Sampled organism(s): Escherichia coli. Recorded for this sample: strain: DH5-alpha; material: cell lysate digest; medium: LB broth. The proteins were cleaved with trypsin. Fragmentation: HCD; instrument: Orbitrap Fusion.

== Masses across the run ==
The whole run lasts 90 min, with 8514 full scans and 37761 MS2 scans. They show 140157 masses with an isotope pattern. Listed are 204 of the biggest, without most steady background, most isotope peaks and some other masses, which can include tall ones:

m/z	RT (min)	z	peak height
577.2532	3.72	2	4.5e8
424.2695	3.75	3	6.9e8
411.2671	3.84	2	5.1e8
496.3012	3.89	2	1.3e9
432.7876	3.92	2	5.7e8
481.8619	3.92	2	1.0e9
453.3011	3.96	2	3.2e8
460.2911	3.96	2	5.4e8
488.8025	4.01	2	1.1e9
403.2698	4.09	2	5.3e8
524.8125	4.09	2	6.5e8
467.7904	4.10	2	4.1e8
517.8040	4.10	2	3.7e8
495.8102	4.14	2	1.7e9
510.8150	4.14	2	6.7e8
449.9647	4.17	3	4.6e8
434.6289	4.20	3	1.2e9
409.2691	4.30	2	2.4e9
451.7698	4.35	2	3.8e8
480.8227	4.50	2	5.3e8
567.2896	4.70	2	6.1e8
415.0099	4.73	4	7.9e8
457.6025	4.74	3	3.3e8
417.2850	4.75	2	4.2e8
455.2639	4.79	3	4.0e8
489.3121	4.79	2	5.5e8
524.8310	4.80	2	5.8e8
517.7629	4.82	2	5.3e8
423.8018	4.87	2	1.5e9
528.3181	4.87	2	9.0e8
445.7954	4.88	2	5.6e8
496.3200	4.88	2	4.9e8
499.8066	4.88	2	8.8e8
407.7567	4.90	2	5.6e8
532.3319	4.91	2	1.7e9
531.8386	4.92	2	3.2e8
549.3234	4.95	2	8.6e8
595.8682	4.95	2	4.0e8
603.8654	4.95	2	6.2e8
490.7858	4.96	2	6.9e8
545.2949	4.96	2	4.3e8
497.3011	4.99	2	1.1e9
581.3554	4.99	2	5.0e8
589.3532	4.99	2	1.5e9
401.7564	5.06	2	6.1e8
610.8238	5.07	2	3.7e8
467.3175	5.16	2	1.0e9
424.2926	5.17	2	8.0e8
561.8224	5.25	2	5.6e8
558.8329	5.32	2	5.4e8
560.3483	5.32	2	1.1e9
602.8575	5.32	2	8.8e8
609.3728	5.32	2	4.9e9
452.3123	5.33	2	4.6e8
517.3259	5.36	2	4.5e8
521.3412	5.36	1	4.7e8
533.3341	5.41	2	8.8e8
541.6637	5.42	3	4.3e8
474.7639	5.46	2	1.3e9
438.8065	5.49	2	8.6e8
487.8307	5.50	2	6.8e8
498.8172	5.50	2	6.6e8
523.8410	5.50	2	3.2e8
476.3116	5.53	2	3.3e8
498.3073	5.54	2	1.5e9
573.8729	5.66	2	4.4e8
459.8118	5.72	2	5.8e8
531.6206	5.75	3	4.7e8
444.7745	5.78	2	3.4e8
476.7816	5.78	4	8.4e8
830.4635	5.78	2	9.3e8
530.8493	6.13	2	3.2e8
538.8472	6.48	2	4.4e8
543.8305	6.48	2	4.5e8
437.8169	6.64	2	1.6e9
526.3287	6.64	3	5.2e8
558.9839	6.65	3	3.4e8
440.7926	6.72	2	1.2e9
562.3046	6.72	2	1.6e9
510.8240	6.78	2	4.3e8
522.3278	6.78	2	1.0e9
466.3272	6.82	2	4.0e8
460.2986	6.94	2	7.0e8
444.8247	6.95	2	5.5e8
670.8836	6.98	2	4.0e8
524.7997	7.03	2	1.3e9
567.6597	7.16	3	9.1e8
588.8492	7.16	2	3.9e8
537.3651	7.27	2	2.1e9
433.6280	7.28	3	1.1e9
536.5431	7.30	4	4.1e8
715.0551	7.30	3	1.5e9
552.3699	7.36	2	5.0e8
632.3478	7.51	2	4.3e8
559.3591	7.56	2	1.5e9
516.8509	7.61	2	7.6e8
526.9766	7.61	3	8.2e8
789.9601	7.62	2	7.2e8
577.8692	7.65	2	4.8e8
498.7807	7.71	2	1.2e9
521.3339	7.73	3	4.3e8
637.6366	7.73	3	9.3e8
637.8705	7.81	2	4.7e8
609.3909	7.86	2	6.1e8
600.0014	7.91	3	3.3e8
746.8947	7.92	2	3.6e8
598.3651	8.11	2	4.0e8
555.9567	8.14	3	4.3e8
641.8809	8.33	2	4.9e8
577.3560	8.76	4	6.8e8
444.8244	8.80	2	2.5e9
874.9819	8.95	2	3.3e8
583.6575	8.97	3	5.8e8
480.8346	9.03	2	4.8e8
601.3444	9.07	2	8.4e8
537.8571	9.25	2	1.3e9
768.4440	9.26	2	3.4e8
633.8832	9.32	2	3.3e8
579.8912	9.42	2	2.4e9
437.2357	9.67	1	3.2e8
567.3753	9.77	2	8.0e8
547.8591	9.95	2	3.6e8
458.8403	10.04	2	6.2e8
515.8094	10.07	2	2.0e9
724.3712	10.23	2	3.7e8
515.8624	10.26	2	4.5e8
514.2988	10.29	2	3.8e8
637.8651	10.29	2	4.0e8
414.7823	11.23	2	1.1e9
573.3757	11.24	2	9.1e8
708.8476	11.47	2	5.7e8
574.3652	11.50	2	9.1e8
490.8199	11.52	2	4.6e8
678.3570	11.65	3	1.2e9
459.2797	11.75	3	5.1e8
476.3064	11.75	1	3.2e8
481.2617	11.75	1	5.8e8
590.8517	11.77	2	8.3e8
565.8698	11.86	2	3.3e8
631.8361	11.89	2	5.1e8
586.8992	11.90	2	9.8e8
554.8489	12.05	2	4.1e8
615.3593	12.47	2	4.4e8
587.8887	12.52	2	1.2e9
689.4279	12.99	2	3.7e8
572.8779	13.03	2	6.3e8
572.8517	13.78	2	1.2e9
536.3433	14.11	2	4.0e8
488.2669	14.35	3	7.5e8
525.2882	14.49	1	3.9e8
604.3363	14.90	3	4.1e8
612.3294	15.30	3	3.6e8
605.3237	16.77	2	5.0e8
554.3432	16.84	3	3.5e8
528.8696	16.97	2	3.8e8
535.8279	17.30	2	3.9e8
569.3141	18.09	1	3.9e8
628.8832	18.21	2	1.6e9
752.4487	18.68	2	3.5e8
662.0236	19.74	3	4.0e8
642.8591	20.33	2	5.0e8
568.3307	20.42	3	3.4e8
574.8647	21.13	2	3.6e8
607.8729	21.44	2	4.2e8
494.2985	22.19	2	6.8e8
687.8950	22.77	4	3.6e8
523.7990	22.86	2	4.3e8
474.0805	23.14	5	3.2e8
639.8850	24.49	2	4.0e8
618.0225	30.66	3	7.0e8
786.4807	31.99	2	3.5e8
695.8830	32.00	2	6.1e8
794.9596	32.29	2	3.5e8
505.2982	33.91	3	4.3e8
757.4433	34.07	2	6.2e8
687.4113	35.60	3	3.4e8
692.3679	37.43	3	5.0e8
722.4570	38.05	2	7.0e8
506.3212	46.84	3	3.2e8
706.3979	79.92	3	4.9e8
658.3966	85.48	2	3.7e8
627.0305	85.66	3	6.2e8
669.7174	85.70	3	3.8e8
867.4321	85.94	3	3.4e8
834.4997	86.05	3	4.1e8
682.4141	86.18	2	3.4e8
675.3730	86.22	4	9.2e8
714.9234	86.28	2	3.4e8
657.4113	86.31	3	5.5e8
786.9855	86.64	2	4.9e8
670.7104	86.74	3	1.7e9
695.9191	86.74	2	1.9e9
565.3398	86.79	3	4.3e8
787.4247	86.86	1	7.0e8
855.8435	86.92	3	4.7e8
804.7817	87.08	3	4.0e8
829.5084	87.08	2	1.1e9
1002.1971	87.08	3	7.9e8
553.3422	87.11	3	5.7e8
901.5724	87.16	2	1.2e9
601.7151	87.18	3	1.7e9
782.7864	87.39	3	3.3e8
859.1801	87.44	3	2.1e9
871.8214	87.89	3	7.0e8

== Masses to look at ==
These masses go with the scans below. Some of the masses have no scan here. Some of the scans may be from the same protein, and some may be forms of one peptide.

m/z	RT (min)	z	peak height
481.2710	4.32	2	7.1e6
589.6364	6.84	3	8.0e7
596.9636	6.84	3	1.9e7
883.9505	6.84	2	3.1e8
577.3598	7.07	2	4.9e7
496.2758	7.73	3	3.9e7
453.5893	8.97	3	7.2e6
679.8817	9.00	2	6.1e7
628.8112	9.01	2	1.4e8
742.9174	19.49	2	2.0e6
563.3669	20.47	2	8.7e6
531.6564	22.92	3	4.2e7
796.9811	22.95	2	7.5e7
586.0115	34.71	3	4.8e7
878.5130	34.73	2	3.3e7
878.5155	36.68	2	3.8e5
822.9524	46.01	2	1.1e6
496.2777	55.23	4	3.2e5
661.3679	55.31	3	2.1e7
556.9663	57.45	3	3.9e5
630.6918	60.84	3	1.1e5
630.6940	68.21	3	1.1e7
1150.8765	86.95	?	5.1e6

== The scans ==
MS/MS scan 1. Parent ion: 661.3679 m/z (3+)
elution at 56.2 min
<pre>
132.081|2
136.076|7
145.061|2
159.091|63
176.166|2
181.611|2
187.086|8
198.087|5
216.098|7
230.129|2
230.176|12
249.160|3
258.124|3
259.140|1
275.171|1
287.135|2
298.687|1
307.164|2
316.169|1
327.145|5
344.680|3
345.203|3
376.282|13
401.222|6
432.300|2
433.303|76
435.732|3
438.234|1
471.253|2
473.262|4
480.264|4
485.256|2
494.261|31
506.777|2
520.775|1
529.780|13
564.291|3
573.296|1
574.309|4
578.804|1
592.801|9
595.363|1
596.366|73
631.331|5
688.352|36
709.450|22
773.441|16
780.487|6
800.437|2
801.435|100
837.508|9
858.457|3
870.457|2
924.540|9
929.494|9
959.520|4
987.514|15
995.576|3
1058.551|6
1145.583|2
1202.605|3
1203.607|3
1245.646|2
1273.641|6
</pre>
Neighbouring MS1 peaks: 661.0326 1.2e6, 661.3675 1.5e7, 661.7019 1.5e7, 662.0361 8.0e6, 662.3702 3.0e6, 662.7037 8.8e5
Peaks accounted for: imm(Y) 136.076, internal SG 145.061, imm(W) 159.091, internal TGG-18 198.087, internal TGG 216.098, internal WA-28 230.129, internal WA 258.124, internal QTG 287.135, y(3)(2+) 298.687, b(1) 345.203, y(1) 376.282, y(2) 433.303, b(2) 473.262, b(3) 574.309, y(3) 596.366, b(4) 631.331, b(5) 688.352, y(4) 709.450, a(6) 773.441, y(5) 780.487, b(6) 801.435, y(6) 837.508, y(7) 924.540, a(7) 959.520, b(7) 987.514, y(8) 995.576, b(8) 1058.551, b(9) 1145.583, b(10) 1202.605, b(10) M+1 1203.607, a(11) 1245.646, b(11) 1273.641
Best hit: (tmt)-DQTGGLWASGALYGK(tmt)
Certainty: 99%

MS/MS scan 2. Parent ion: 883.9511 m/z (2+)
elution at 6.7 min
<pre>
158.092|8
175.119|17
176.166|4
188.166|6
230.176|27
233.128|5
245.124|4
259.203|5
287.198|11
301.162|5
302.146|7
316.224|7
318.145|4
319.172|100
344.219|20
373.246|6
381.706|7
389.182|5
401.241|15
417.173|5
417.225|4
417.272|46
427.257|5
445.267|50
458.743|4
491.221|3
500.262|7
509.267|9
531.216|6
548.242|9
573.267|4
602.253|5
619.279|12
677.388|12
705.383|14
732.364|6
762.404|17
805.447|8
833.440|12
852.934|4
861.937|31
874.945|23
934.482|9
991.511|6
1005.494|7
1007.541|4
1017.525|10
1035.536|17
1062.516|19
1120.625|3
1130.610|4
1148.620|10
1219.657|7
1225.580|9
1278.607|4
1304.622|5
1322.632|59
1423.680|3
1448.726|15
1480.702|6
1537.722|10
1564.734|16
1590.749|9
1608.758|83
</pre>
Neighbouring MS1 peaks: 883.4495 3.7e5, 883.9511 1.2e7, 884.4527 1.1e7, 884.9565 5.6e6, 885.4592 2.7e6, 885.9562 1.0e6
Peaks accounted for: y(1)-17 158.092, y(1) 175.119, y(2)-17 245.124, y(3)-18 301.162, y(3)-17 302.146, internal PYG 318.145, y(3) 319.172, internal PYGA 389.182, y(4)-17 417.173, y(5) 491.221, y(6)-17 531.216, y(6) 548.242, y(7)-17 602.253, y(7) 619.279, b(5) 705.383, y(8) 732.364, b(6) 762.404, b(7) 833.440, p-18(2+) 874.945, b(8) 934.482, y(11) 1005.494, a(9) 1007.541, b(9)-18 1017.525, b(9) 1035.536, y(12) 1062.516, a(10) 1120.625, b(10)-18 1130.610, b(10) 1148.620, b(11) 1219.657, y(13) 1225.580, y(14)-18 1304.622, y(14) 1322.632, y(15) 1423.680, b(14) 1448.726, y(16) 1480.702
Best hit: (tmt)-GGTPYGATTIAGGDGSR
Certainty: 99%

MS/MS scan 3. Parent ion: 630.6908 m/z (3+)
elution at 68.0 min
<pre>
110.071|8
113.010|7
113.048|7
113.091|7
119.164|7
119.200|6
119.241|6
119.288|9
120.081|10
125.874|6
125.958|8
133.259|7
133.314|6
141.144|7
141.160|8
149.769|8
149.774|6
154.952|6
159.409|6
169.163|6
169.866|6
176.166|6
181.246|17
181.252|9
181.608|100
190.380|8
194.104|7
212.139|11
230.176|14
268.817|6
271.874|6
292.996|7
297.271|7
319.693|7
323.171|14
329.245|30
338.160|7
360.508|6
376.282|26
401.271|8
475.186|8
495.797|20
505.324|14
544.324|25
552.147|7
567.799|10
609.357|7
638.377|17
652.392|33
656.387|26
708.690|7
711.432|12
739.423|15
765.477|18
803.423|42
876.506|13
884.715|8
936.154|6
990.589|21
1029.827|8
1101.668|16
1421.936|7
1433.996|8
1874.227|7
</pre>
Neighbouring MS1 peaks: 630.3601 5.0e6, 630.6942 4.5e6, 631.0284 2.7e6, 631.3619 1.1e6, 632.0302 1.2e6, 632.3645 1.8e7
Peaks accounted for: imm(F) 120.081, internal PPQ 323.171, b(1) 329.245, y(1) 376.282, internal PETM(ox) 475.186, y(6)(2+) 495.797, y(2) 505.324, y(7)(2+) 544.324, p-64(3+) 609.357, b(4)-18 638.377, y(3) 652.392, b(4) 656.387, b(5)-64 739.423, y(4) 765.477, b(5) 803.423, y(5)-17 876.506, y(6) 990.589
Best hit: (tmt)-VPETM(ox)PPQLFEK(tmt)
Certainty: 99%

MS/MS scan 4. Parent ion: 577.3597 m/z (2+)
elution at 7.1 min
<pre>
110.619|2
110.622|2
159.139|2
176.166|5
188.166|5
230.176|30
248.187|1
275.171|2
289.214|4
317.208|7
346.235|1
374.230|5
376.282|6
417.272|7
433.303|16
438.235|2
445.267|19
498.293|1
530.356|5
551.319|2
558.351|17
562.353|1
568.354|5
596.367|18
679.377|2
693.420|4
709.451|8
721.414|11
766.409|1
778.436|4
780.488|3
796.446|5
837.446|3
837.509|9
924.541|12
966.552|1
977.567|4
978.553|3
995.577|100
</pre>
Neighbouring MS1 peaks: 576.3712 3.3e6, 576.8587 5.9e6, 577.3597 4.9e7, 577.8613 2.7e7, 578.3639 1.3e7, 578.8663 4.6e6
Compared with scan 1, the neutral mass is about 828.38 Da lighter. The peaks in common include that scan's y(1), y(2), y(3), y(4), y(5) and y(6). Moved by the same mass: scan 1's b(9) to 317.208 (b(1) here), b(10) to 374.230 (b(2) here), b(11) to 445.267 (b(3) here).
Peaks accounted for: a(1) 289.214, b(1) 317.208, a(2) 346.235, b(2) 374.230, y(1) 376.282, a(3) 417.272, y(2) 433.303, b(3) 445.267, a(4) 530.356, b(4) 558.351, p-18(2+) 568.354, y(3) 596.367, a(5) 693.420, y(4) 709.451, b(5) 721.414, b(6) 778.436, y(5) 780.488, y(6) 837.509
Best hit: (tmt)-SGALYGK(tmt)
Certainty: 99%

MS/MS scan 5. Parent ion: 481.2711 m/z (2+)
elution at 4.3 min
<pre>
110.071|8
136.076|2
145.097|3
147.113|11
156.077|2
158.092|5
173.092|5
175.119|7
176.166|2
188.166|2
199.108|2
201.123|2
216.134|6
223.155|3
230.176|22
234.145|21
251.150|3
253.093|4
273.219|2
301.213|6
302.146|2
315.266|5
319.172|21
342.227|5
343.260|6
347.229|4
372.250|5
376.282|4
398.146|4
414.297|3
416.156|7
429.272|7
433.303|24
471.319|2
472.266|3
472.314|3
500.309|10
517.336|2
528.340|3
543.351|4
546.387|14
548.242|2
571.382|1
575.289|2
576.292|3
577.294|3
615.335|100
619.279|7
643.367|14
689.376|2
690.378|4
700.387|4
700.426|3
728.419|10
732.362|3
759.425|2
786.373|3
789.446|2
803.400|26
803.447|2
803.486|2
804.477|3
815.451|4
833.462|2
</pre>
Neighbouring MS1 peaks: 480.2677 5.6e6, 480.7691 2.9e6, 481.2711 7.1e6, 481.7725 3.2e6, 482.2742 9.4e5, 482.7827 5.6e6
Relative to scan 2, the neutral mass is about 805.36 Da lighter. The peaks in common include that scan's y(1), y(3), y(6) and y(7). Shifted by that mass: scan 2's b(10) to 343.260 (b(1) here), b(11) to 414.297 (b(2) here), b(14) to 643.367 (b(5) here).
Peaks accounted for: y(1)-17 158.092, y(1) 175.119, y(3)-17 302.146, a(1) 315.266, y(3) 319.172, b(1) 343.260, b(2) 414.297, b(3) 471.319, p-18(2+) 472.266, b(4) 528.340, y(6) 548.242, y(7) 619.279, b(5) 643.367, b(6) 700.387
Best hit: (tmt)-IAGGDGSR
Certainty: 99%

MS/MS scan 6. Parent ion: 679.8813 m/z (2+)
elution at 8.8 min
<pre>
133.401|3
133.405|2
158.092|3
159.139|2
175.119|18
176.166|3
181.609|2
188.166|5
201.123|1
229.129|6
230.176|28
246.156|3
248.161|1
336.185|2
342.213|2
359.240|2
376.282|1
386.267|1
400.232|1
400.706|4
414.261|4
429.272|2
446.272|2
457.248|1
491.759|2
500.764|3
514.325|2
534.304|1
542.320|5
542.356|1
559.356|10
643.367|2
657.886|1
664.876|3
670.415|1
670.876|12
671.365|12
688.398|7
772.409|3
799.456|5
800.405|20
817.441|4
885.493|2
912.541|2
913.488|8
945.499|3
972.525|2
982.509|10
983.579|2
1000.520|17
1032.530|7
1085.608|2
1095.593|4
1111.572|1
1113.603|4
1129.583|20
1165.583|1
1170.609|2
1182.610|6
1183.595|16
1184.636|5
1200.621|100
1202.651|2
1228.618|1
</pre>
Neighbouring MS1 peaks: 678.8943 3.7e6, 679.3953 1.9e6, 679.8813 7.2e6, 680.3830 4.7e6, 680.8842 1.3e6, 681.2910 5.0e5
Peaks accounted for: y(1)-17 158.092, y(1) 175.119, internal LS 201.123, y(2)-17 229.129, y(2) 246.156, y(3)-17 342.213, y(3) 359.240, y(4) 446.272, y(5) 559.356, p-18(2+) 670.876, y(6) 688.398, a(5) 772.409, b(5) 800.405, y(7) 817.441, a(6) 885.493, b(6) 913.488, y(8) 945.499, a(7) 972.525, b(7)-18 982.509, b(7) 1000.520, y(9) 1032.530, a(8) 1085.608, b(8)-18 1095.593, b(8) 1113.603, b(9) 1184.636
Best hit: (tmt)-PSQEELSIAR
Certainty: 99%

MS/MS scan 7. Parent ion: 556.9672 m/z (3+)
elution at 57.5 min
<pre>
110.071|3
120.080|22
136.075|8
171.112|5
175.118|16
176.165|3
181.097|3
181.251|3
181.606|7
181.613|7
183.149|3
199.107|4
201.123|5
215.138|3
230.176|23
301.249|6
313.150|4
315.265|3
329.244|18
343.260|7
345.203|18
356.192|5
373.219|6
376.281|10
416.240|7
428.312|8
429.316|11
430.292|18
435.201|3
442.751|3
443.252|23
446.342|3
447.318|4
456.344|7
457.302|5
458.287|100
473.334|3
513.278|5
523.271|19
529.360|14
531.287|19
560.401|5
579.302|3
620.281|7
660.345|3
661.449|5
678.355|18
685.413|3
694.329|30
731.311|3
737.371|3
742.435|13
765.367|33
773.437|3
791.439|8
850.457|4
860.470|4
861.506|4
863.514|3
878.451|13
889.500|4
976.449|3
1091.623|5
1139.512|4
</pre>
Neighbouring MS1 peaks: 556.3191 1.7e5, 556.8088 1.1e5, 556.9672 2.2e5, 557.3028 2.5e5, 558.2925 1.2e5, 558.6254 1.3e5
Peaks accounted for: imm(F) 120.080, imm(Y) 136.075, y(1) 175.118, y(3)-17 356.192, y(3) 373.219, b(2) 416.240, y(5)-18 513.278, y(5) 531.287, b(3) 579.302, y(6)-18 660.345, y(6) 678.355, b(4) 694.329, a(5) 737.371, b(5) 765.367, y(7)-18 773.437, y(7) 791.439, a(6) 850.457, b(6) 878.451
Best hit: (tmt)-ADYDAIIFGTPTR
Certainty: 99%

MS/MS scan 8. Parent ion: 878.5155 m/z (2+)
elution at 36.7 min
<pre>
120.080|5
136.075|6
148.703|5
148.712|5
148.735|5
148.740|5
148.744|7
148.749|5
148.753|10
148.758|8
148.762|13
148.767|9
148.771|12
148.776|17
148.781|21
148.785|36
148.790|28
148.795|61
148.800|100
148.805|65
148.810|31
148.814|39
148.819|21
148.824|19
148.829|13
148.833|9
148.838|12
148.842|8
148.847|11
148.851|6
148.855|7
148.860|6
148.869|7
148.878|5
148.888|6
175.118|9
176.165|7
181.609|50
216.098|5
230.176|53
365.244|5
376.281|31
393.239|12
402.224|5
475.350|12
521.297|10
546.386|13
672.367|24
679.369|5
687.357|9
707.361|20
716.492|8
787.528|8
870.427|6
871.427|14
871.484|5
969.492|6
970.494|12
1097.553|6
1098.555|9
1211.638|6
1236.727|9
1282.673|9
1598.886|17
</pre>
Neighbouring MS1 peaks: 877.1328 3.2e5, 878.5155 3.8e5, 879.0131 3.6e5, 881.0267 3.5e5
Peaks accounted for: imm(Y) 136.075, a(1) 365.244, y(1) 376.281, b(1) 393.239, y(2) 475.350, b(2) 521.297, y(3) 546.386, a(4) 679.369, b(4) 707.361, y(5) 716.492, y(6) 787.528, b(5) 870.427, b(6) 969.492, b(8) 1097.553
Best hit: (tmt)-YQGEYVAGLAVK(tmt)
Certainty: 90%

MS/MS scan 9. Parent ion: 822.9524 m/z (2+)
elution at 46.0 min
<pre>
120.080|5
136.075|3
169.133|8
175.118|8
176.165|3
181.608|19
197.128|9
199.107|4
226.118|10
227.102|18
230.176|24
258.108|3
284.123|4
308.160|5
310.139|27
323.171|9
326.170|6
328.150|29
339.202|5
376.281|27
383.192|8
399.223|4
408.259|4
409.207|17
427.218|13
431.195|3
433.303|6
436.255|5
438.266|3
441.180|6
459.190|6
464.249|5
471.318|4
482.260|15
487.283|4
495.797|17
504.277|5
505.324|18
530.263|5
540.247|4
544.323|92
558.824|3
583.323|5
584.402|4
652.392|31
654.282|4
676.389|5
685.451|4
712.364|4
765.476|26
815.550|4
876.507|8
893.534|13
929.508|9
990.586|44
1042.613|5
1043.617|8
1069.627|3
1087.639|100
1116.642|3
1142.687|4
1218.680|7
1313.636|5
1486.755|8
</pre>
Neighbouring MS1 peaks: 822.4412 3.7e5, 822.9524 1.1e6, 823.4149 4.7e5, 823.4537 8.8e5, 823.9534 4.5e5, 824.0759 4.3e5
Compared with scan 3, this peptide measures about 245.16 Da lighter. The peaks in common include scan 3's y(1), y(2), y(3), y(4), y(6), y(6)(2+) and y(7)(2+).
Peaks accounted for: imm(F) 120.080, a(2) 169.133, b(2) 197.128, internal PE-28 199.107, internal PQ 226.118, internal PE 227.102, b(3)-18 308.160, internal PET-18 310.139, internal PPQ 323.171, b(3) 326.170, internal PET 328.150, internal PQL 339.202, y(1) 376.281, a(4) 399.223, b(4)-18 409.207, b(4) 427.218, internal PPQL 436.255, internal PETM 459.190, y(6)-17(2+) 487.283, y(6)(2+) 495.797, y(2) 505.324, b(5)-18 540.247, y(7)(2+) 544.323, internal PPQLF 583.323, y(3) 652.392, y(4) 765.476, y(5)-17 876.507, y(5) 893.534, y(6) 990.586, y(7)-18 1069.627, y(7) 1087.639, y(8) 1218.680
Best hit: VPETMPPQLFEK(tmt)
Certainty: 99%

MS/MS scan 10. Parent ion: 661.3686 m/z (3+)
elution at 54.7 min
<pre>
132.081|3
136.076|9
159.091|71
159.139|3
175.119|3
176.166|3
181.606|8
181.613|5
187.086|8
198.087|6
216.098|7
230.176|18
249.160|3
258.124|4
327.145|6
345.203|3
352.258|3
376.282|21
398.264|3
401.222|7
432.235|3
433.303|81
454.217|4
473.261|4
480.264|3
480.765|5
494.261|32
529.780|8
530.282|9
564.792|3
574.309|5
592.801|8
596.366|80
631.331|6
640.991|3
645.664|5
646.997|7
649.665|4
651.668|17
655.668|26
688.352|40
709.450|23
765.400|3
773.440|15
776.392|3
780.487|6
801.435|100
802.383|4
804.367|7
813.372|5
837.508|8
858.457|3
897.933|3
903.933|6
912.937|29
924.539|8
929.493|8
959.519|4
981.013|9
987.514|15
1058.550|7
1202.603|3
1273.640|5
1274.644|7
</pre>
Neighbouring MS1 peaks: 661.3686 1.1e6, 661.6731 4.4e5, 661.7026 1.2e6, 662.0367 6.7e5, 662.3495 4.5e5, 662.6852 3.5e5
Same precursor as scan 1, but 2 min earlier. Shared peaks include that scan's b(11), y(1), y(2), y(3), y(4), y(5), y(6) and y(7).
Peaks accounted for: imm(Y) 136.076, imm(W) 159.091, internal TGG-18 198.087, internal TGG 216.098, internal WA 258.124, b(1) 345.203, y(1) 376.282, y(2) 433.303, b(2) 473.261, b(3) 574.309, y(3) 596.366, b(4) 631.331, b(5) 688.352, y(4) 709.450, a(6) 773.440, y(5) 780.487, b(6) 801.435, y(6) 837.508, y(7) 924.539, a(7) 959.519, b(7) 987.514, b(8) 1058.550, b(10) 1202.603, b(11) 1273.640, b(11) M+1 1274.644
Best hit: (tmt)-DQTGGLWASGALYGK(tmt)
Certainty: 99%

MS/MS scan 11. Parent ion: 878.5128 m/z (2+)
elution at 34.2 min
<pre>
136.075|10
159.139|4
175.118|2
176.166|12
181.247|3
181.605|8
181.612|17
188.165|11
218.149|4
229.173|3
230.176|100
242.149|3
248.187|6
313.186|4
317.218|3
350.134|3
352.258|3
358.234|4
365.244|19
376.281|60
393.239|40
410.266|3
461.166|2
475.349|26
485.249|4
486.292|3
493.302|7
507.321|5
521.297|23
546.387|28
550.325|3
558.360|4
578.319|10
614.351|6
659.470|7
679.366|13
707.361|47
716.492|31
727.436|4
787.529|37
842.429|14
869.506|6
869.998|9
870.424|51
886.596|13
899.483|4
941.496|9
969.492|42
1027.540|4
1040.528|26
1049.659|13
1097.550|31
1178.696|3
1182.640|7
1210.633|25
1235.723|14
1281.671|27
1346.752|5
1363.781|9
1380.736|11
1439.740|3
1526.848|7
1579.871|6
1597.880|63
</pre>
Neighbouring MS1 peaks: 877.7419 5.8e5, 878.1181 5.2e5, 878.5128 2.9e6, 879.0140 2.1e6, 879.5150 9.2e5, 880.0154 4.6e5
The same precursor as scan 8, but 3 min earlier. Recurring here: scan 8's b(5), b(6), b(8), y(1), y(2), y(3), y(5) and y(6).
Peaks accounted for: imm(Y) 136.075, internal AGL 242.149, internal AGLA 313.186, internal GEY 350.134, a(1) 365.244, y(1) 376.281, b(1) 393.239, y(2) 475.349, a(2) 493.302, b(2) 521.297, y(3) 546.387, a(3) 550.325, b(3) 578.319, y(4) 659.470, a(4) 679.366, b(4) 707.361, y(5) 716.492, y(6) 787.529, a(5) 842.429, p-18(2+) 869.506, p-17(2+) 869.998, b(5) 870.424, y(7) 886.596, a(6) 941.496, b(6) 969.492, b(7) 1040.528, y(8) 1049.659, b(8) 1097.550, y(9) 1178.696, a(9) 1182.640, b(9) 1210.633, y(10) 1235.723, b(10) 1281.671, y(11)-17 1346.752, y(11) 1363.781, b(11) 1380.736
Best hit: (tmt)-YQGEYVAGLAVK(tmt)
Certainty: 99%

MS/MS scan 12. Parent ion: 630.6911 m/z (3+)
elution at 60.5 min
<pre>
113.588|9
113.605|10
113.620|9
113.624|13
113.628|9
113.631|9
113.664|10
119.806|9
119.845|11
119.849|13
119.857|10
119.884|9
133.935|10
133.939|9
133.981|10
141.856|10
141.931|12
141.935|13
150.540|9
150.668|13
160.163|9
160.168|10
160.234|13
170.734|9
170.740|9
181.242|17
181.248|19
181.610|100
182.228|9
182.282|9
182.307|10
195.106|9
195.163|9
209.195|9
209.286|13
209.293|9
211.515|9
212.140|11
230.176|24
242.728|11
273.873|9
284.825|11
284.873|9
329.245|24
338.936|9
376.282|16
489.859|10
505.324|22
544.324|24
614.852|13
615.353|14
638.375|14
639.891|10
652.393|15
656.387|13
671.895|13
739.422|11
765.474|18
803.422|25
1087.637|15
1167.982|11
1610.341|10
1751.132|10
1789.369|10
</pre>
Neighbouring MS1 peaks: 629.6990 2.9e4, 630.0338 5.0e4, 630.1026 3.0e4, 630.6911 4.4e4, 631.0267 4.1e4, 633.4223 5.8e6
Same precursor as scan 3, but 8 min earlier. Shared peaks include that scan's b(1), b(4), b(5), y(1), y(2), y(3), y(4) and y(7)(2+).
Peaks accounted for: b(1) 329.245, y(1) 376.282, y(2) 505.324, y(7)(2+) 544.324, b(4)-18 638.375, y(3) 652.393, b(4) 656.387, b(5)-64 739.422, y(4) 765.474, b(5) 803.422, y(7) 1087.637
Best hit: (tmt)-VPETM(ox)PPQLFEK(tmt)
Certainty: 99%

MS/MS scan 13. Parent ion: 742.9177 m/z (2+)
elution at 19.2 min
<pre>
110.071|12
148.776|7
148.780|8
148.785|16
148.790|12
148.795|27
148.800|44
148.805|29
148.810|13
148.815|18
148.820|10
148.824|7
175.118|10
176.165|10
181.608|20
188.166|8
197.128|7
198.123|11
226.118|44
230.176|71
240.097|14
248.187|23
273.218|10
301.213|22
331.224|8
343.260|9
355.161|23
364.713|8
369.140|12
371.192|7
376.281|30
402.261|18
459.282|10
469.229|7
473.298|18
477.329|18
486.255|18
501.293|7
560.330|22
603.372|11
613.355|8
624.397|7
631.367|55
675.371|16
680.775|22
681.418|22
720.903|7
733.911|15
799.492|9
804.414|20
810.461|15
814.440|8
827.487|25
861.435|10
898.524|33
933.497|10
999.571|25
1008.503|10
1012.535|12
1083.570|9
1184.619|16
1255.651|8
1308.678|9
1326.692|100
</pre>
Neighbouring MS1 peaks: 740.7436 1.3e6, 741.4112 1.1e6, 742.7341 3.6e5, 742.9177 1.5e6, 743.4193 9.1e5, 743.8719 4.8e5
Peaks accounted for: b(1) 331.224, internal PQE 355.161, y(3)-18 371.192, b(2) 459.282, y(4)-17 469.229, y(4) 486.255, b(3) 560.330, a(4) 603.372, b(4)-18 613.355, b(4) 631.367, p-18(2+) 733.911, a(6) 799.492, b(6)-17 810.461, b(6) 827.487, b(7) 898.524, b(8) 999.571
Best hit: (tmt)-TQTAPVATPQEL
Certainty: 99%

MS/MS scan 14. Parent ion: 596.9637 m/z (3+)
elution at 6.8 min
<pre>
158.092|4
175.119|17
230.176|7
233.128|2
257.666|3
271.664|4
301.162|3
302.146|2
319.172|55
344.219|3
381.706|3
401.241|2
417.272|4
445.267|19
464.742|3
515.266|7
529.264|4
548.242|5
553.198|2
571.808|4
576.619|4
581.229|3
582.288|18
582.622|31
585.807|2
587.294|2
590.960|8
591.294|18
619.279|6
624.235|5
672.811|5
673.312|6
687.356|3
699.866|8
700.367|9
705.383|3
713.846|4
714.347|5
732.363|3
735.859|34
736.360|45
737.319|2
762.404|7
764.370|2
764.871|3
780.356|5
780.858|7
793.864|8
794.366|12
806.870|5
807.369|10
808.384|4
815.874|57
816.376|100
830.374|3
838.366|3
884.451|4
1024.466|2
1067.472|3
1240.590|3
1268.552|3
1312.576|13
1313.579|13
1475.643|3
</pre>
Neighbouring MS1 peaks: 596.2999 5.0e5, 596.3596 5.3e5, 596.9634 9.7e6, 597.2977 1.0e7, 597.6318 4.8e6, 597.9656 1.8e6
Peaks accounted for: nothing assigned
Best hit: no peptide assigned

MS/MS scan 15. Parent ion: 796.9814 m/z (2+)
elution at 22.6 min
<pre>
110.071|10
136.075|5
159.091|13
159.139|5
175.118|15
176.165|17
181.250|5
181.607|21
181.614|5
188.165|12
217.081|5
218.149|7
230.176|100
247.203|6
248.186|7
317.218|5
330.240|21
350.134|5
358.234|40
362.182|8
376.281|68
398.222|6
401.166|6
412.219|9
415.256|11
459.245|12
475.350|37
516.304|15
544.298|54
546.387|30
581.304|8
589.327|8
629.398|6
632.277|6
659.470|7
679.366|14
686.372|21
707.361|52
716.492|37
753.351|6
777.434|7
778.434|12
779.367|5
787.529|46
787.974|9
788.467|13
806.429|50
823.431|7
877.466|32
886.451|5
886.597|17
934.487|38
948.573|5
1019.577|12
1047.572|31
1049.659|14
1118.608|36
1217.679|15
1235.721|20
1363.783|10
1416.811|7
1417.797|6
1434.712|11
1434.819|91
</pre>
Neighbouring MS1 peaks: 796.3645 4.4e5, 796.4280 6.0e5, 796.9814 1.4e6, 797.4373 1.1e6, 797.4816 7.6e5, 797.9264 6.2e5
Relative to scan 11, the neutral mass is about 163.06 Da lighter. The peaks in common include that scan's y(2), y(3), y(4), y(5), y(6), y(7), y(8) and y(10). Shifted by that mass: scan 11's b(2) to 358.234 (b(1) here), b(3) to 415.256 (b(2) here), b(4) to 544.298 (b(3) here), b(5) to 707.361 (b(4) here), b(6) to 806.429 (b(5) here).
Peaks accounted for: imm(Y) 136.075, a(1) 330.240, internal GEY 350.134, b(1) 358.234, y(1) 376.281, b(2)-17 398.222, b(2) 415.256, y(2) 475.350, a(3) 516.304, b(3) 544.298, y(3) 546.387, y(4) 659.470, a(4) 679.366, b(4) 707.361, y(5) 716.492, a(5) 778.434, y(6) 787.529, p-18(2+) 787.974, p-17(2+) 788.467, b(5) 806.429, b(6) 877.466, y(7) 886.597, b(7) 934.487, a(8) 1019.577, b(8) 1047.572, y(8) 1049.659, b(9) 1118.608, b(10) 1217.679, y(10) 1235.721
Best hit: (tmt)-QGEYVAGLAVK(tmt)
Certainty: 99%

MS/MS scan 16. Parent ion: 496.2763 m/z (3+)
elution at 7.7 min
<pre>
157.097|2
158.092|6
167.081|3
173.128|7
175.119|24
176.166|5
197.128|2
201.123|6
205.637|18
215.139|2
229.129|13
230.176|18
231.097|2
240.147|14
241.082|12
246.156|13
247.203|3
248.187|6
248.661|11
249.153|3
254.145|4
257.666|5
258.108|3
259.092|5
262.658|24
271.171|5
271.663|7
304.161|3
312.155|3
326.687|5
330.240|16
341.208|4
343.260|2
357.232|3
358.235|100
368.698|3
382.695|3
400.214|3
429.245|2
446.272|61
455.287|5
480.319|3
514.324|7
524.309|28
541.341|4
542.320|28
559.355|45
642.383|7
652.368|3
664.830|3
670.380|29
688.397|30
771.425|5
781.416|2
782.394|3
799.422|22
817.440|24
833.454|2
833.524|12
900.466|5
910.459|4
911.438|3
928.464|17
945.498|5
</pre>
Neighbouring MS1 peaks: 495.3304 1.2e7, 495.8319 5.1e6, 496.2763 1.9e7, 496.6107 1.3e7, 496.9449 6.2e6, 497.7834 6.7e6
Against scan 6, the neutral mass is about 128.06 Da heavier. Recurring here: that scan's y(1), y(2), y(4), y(5), y(6), y(7) and y(8). Moved by the same mass: that scan's b(5) to 928.464 (b(6) here).
Peaks accounted for: y(1)-17 158.092, internal LS-28 173.128, y(1) 175.119, internal LS 201.123, y(2)-17 229.129, internal EE-28 231.097, internal EE-18 241.082, y(2) 246.156, internal QE 258.108, internal EE 259.092, y(7)-18(2+) 400.214, y(4)-17 429.245, y(4) 446.272, a(3) 514.324, b(3)-18 524.309, y(5)-18 541.341, y(5) 559.355, b(4)-18 652.368, y(6) 688.397, b(5)-17 782.394, b(5) 799.422, y(7) 817.440, a(6) 900.466, b(6)-17 911.438, b(6) 928.464, y(8) 945.498
Best hit: (tmt)-QPSQEELSIAR
Certainty: 99%

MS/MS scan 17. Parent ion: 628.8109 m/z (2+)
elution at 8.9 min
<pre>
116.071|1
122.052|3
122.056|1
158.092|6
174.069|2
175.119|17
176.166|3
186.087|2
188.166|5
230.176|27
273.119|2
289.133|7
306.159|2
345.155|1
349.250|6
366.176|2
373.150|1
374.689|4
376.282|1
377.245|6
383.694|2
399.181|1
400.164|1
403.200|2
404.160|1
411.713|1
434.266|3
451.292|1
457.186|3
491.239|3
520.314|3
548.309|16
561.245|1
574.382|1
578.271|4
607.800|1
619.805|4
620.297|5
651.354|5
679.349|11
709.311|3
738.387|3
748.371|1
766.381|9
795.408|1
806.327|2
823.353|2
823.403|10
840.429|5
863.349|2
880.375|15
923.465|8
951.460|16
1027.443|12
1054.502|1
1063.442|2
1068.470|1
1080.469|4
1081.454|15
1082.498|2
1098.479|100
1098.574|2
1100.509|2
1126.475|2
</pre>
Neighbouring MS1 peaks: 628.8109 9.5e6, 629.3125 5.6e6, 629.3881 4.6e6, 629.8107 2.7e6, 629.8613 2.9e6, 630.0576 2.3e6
Peaks accounted for: y(1)-17 158.092, y(1) 175.119, internal SGQ 273.119, y(2)-17 289.133, y(2) 306.159, a(1) 349.250, b(1) 377.245, internal MSGQ 404.160, b(2) 434.266, y(4) 491.239, a(3) 520.314, b(3) 548.309, y(5)-17 561.245, y(5) 578.271, p-18(2+) 619.805, p-17(2+) 620.297, a(4) 651.354, b(4) 679.349, y(6) 709.311, a(5) 738.387, b(5)-18 748.371, b(5) 766.381, a(6) 795.408, y(7)-17 806.327, y(7) 823.353, b(6) 823.403, y(8)-17 863.349, y(8) 880.375, a(7) 923.465, b(7) 951.460, a(8) 1054.502, b(8) 1082.498
Best hit: (tmt)-FGNMSGQMR
Certainty: 99%

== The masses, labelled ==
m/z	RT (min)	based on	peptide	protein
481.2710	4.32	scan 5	(tmt)-IAGGDGSR	wrbA (or a close relative)
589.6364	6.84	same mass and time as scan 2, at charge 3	(tmt)-GGTPYGATTIAGGDGSR	wrbA (or a close relative)
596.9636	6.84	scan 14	unassigned	-
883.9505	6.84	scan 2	(tmt)-GGTPYGATTIAGGDGSR	wrbA (or a close relative)
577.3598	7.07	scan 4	(tmt)-SGALYGK(tmt)	wrbA (or a close relative)
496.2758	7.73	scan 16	(tmt)-QPSQEELSIAR	wrbA (or a close relative)
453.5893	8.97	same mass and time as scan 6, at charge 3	(tmt)-PSQEELSIAR	wrbA (or a close relative)
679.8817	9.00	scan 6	(tmt)-PSQEELSIAR	wrbA (or a close relative)
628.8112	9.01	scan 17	(tmt)-FGNMSGQMR	wrbA (or a close relative)
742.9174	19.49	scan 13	(tmt)-TQTAPVATPQEL	wrbA (or a close relative)
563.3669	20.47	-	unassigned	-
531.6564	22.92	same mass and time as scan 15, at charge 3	(tmt)-QGEYVAGLAVK(tmt)	wrbA (or a close relative)
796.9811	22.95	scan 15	(tmt)-QGEYVAGLAVK(tmt)	wrbA (or a close relative)
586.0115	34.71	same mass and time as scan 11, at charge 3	(tmt)-YQGEYVAGLAVK(tmt)	wrbA (or a close relative)
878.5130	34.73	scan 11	(tmt)-YQGEYVAGLAVK(tmt)	wrbA (or a close relative)
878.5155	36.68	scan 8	(tmt)-YQGEYVAGLAVK(tmt)	wrbA (or a close relative)
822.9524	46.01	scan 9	VPETMPPQLFEK(tmt)	wrbA
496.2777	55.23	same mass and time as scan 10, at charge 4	(tmt)-DQTGGLWASGALYGK(tmt)	wrbA (or a close relative)
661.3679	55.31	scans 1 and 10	(tmt)-DQTGGLWASGALYGK(tmt)	wrbA (or a close relative)
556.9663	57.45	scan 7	(tmt)-ADYDAIIFGTPTR	wrbA
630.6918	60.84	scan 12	(tmt)-VPETM(ox)PPQLFEK(tmt)	wrbA
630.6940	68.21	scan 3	(tmt)-VPETM(ox)PPQLFEK(tmt)	wrbA
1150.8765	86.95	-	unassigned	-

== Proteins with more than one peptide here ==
- Scans 1, 2, 3, 4, 5, 6, 7, 8, 9, 10, 11, 12, 13, 15, 16 and 17: 12 peptides of NAD(P)H dehydrogenase (quinone) (wrbA, P0A8G6). These scans cover residues 39-50, 55-88, 92-106 and 156-195 of its 198 residues. 10 of the peptides could also come from a close relative.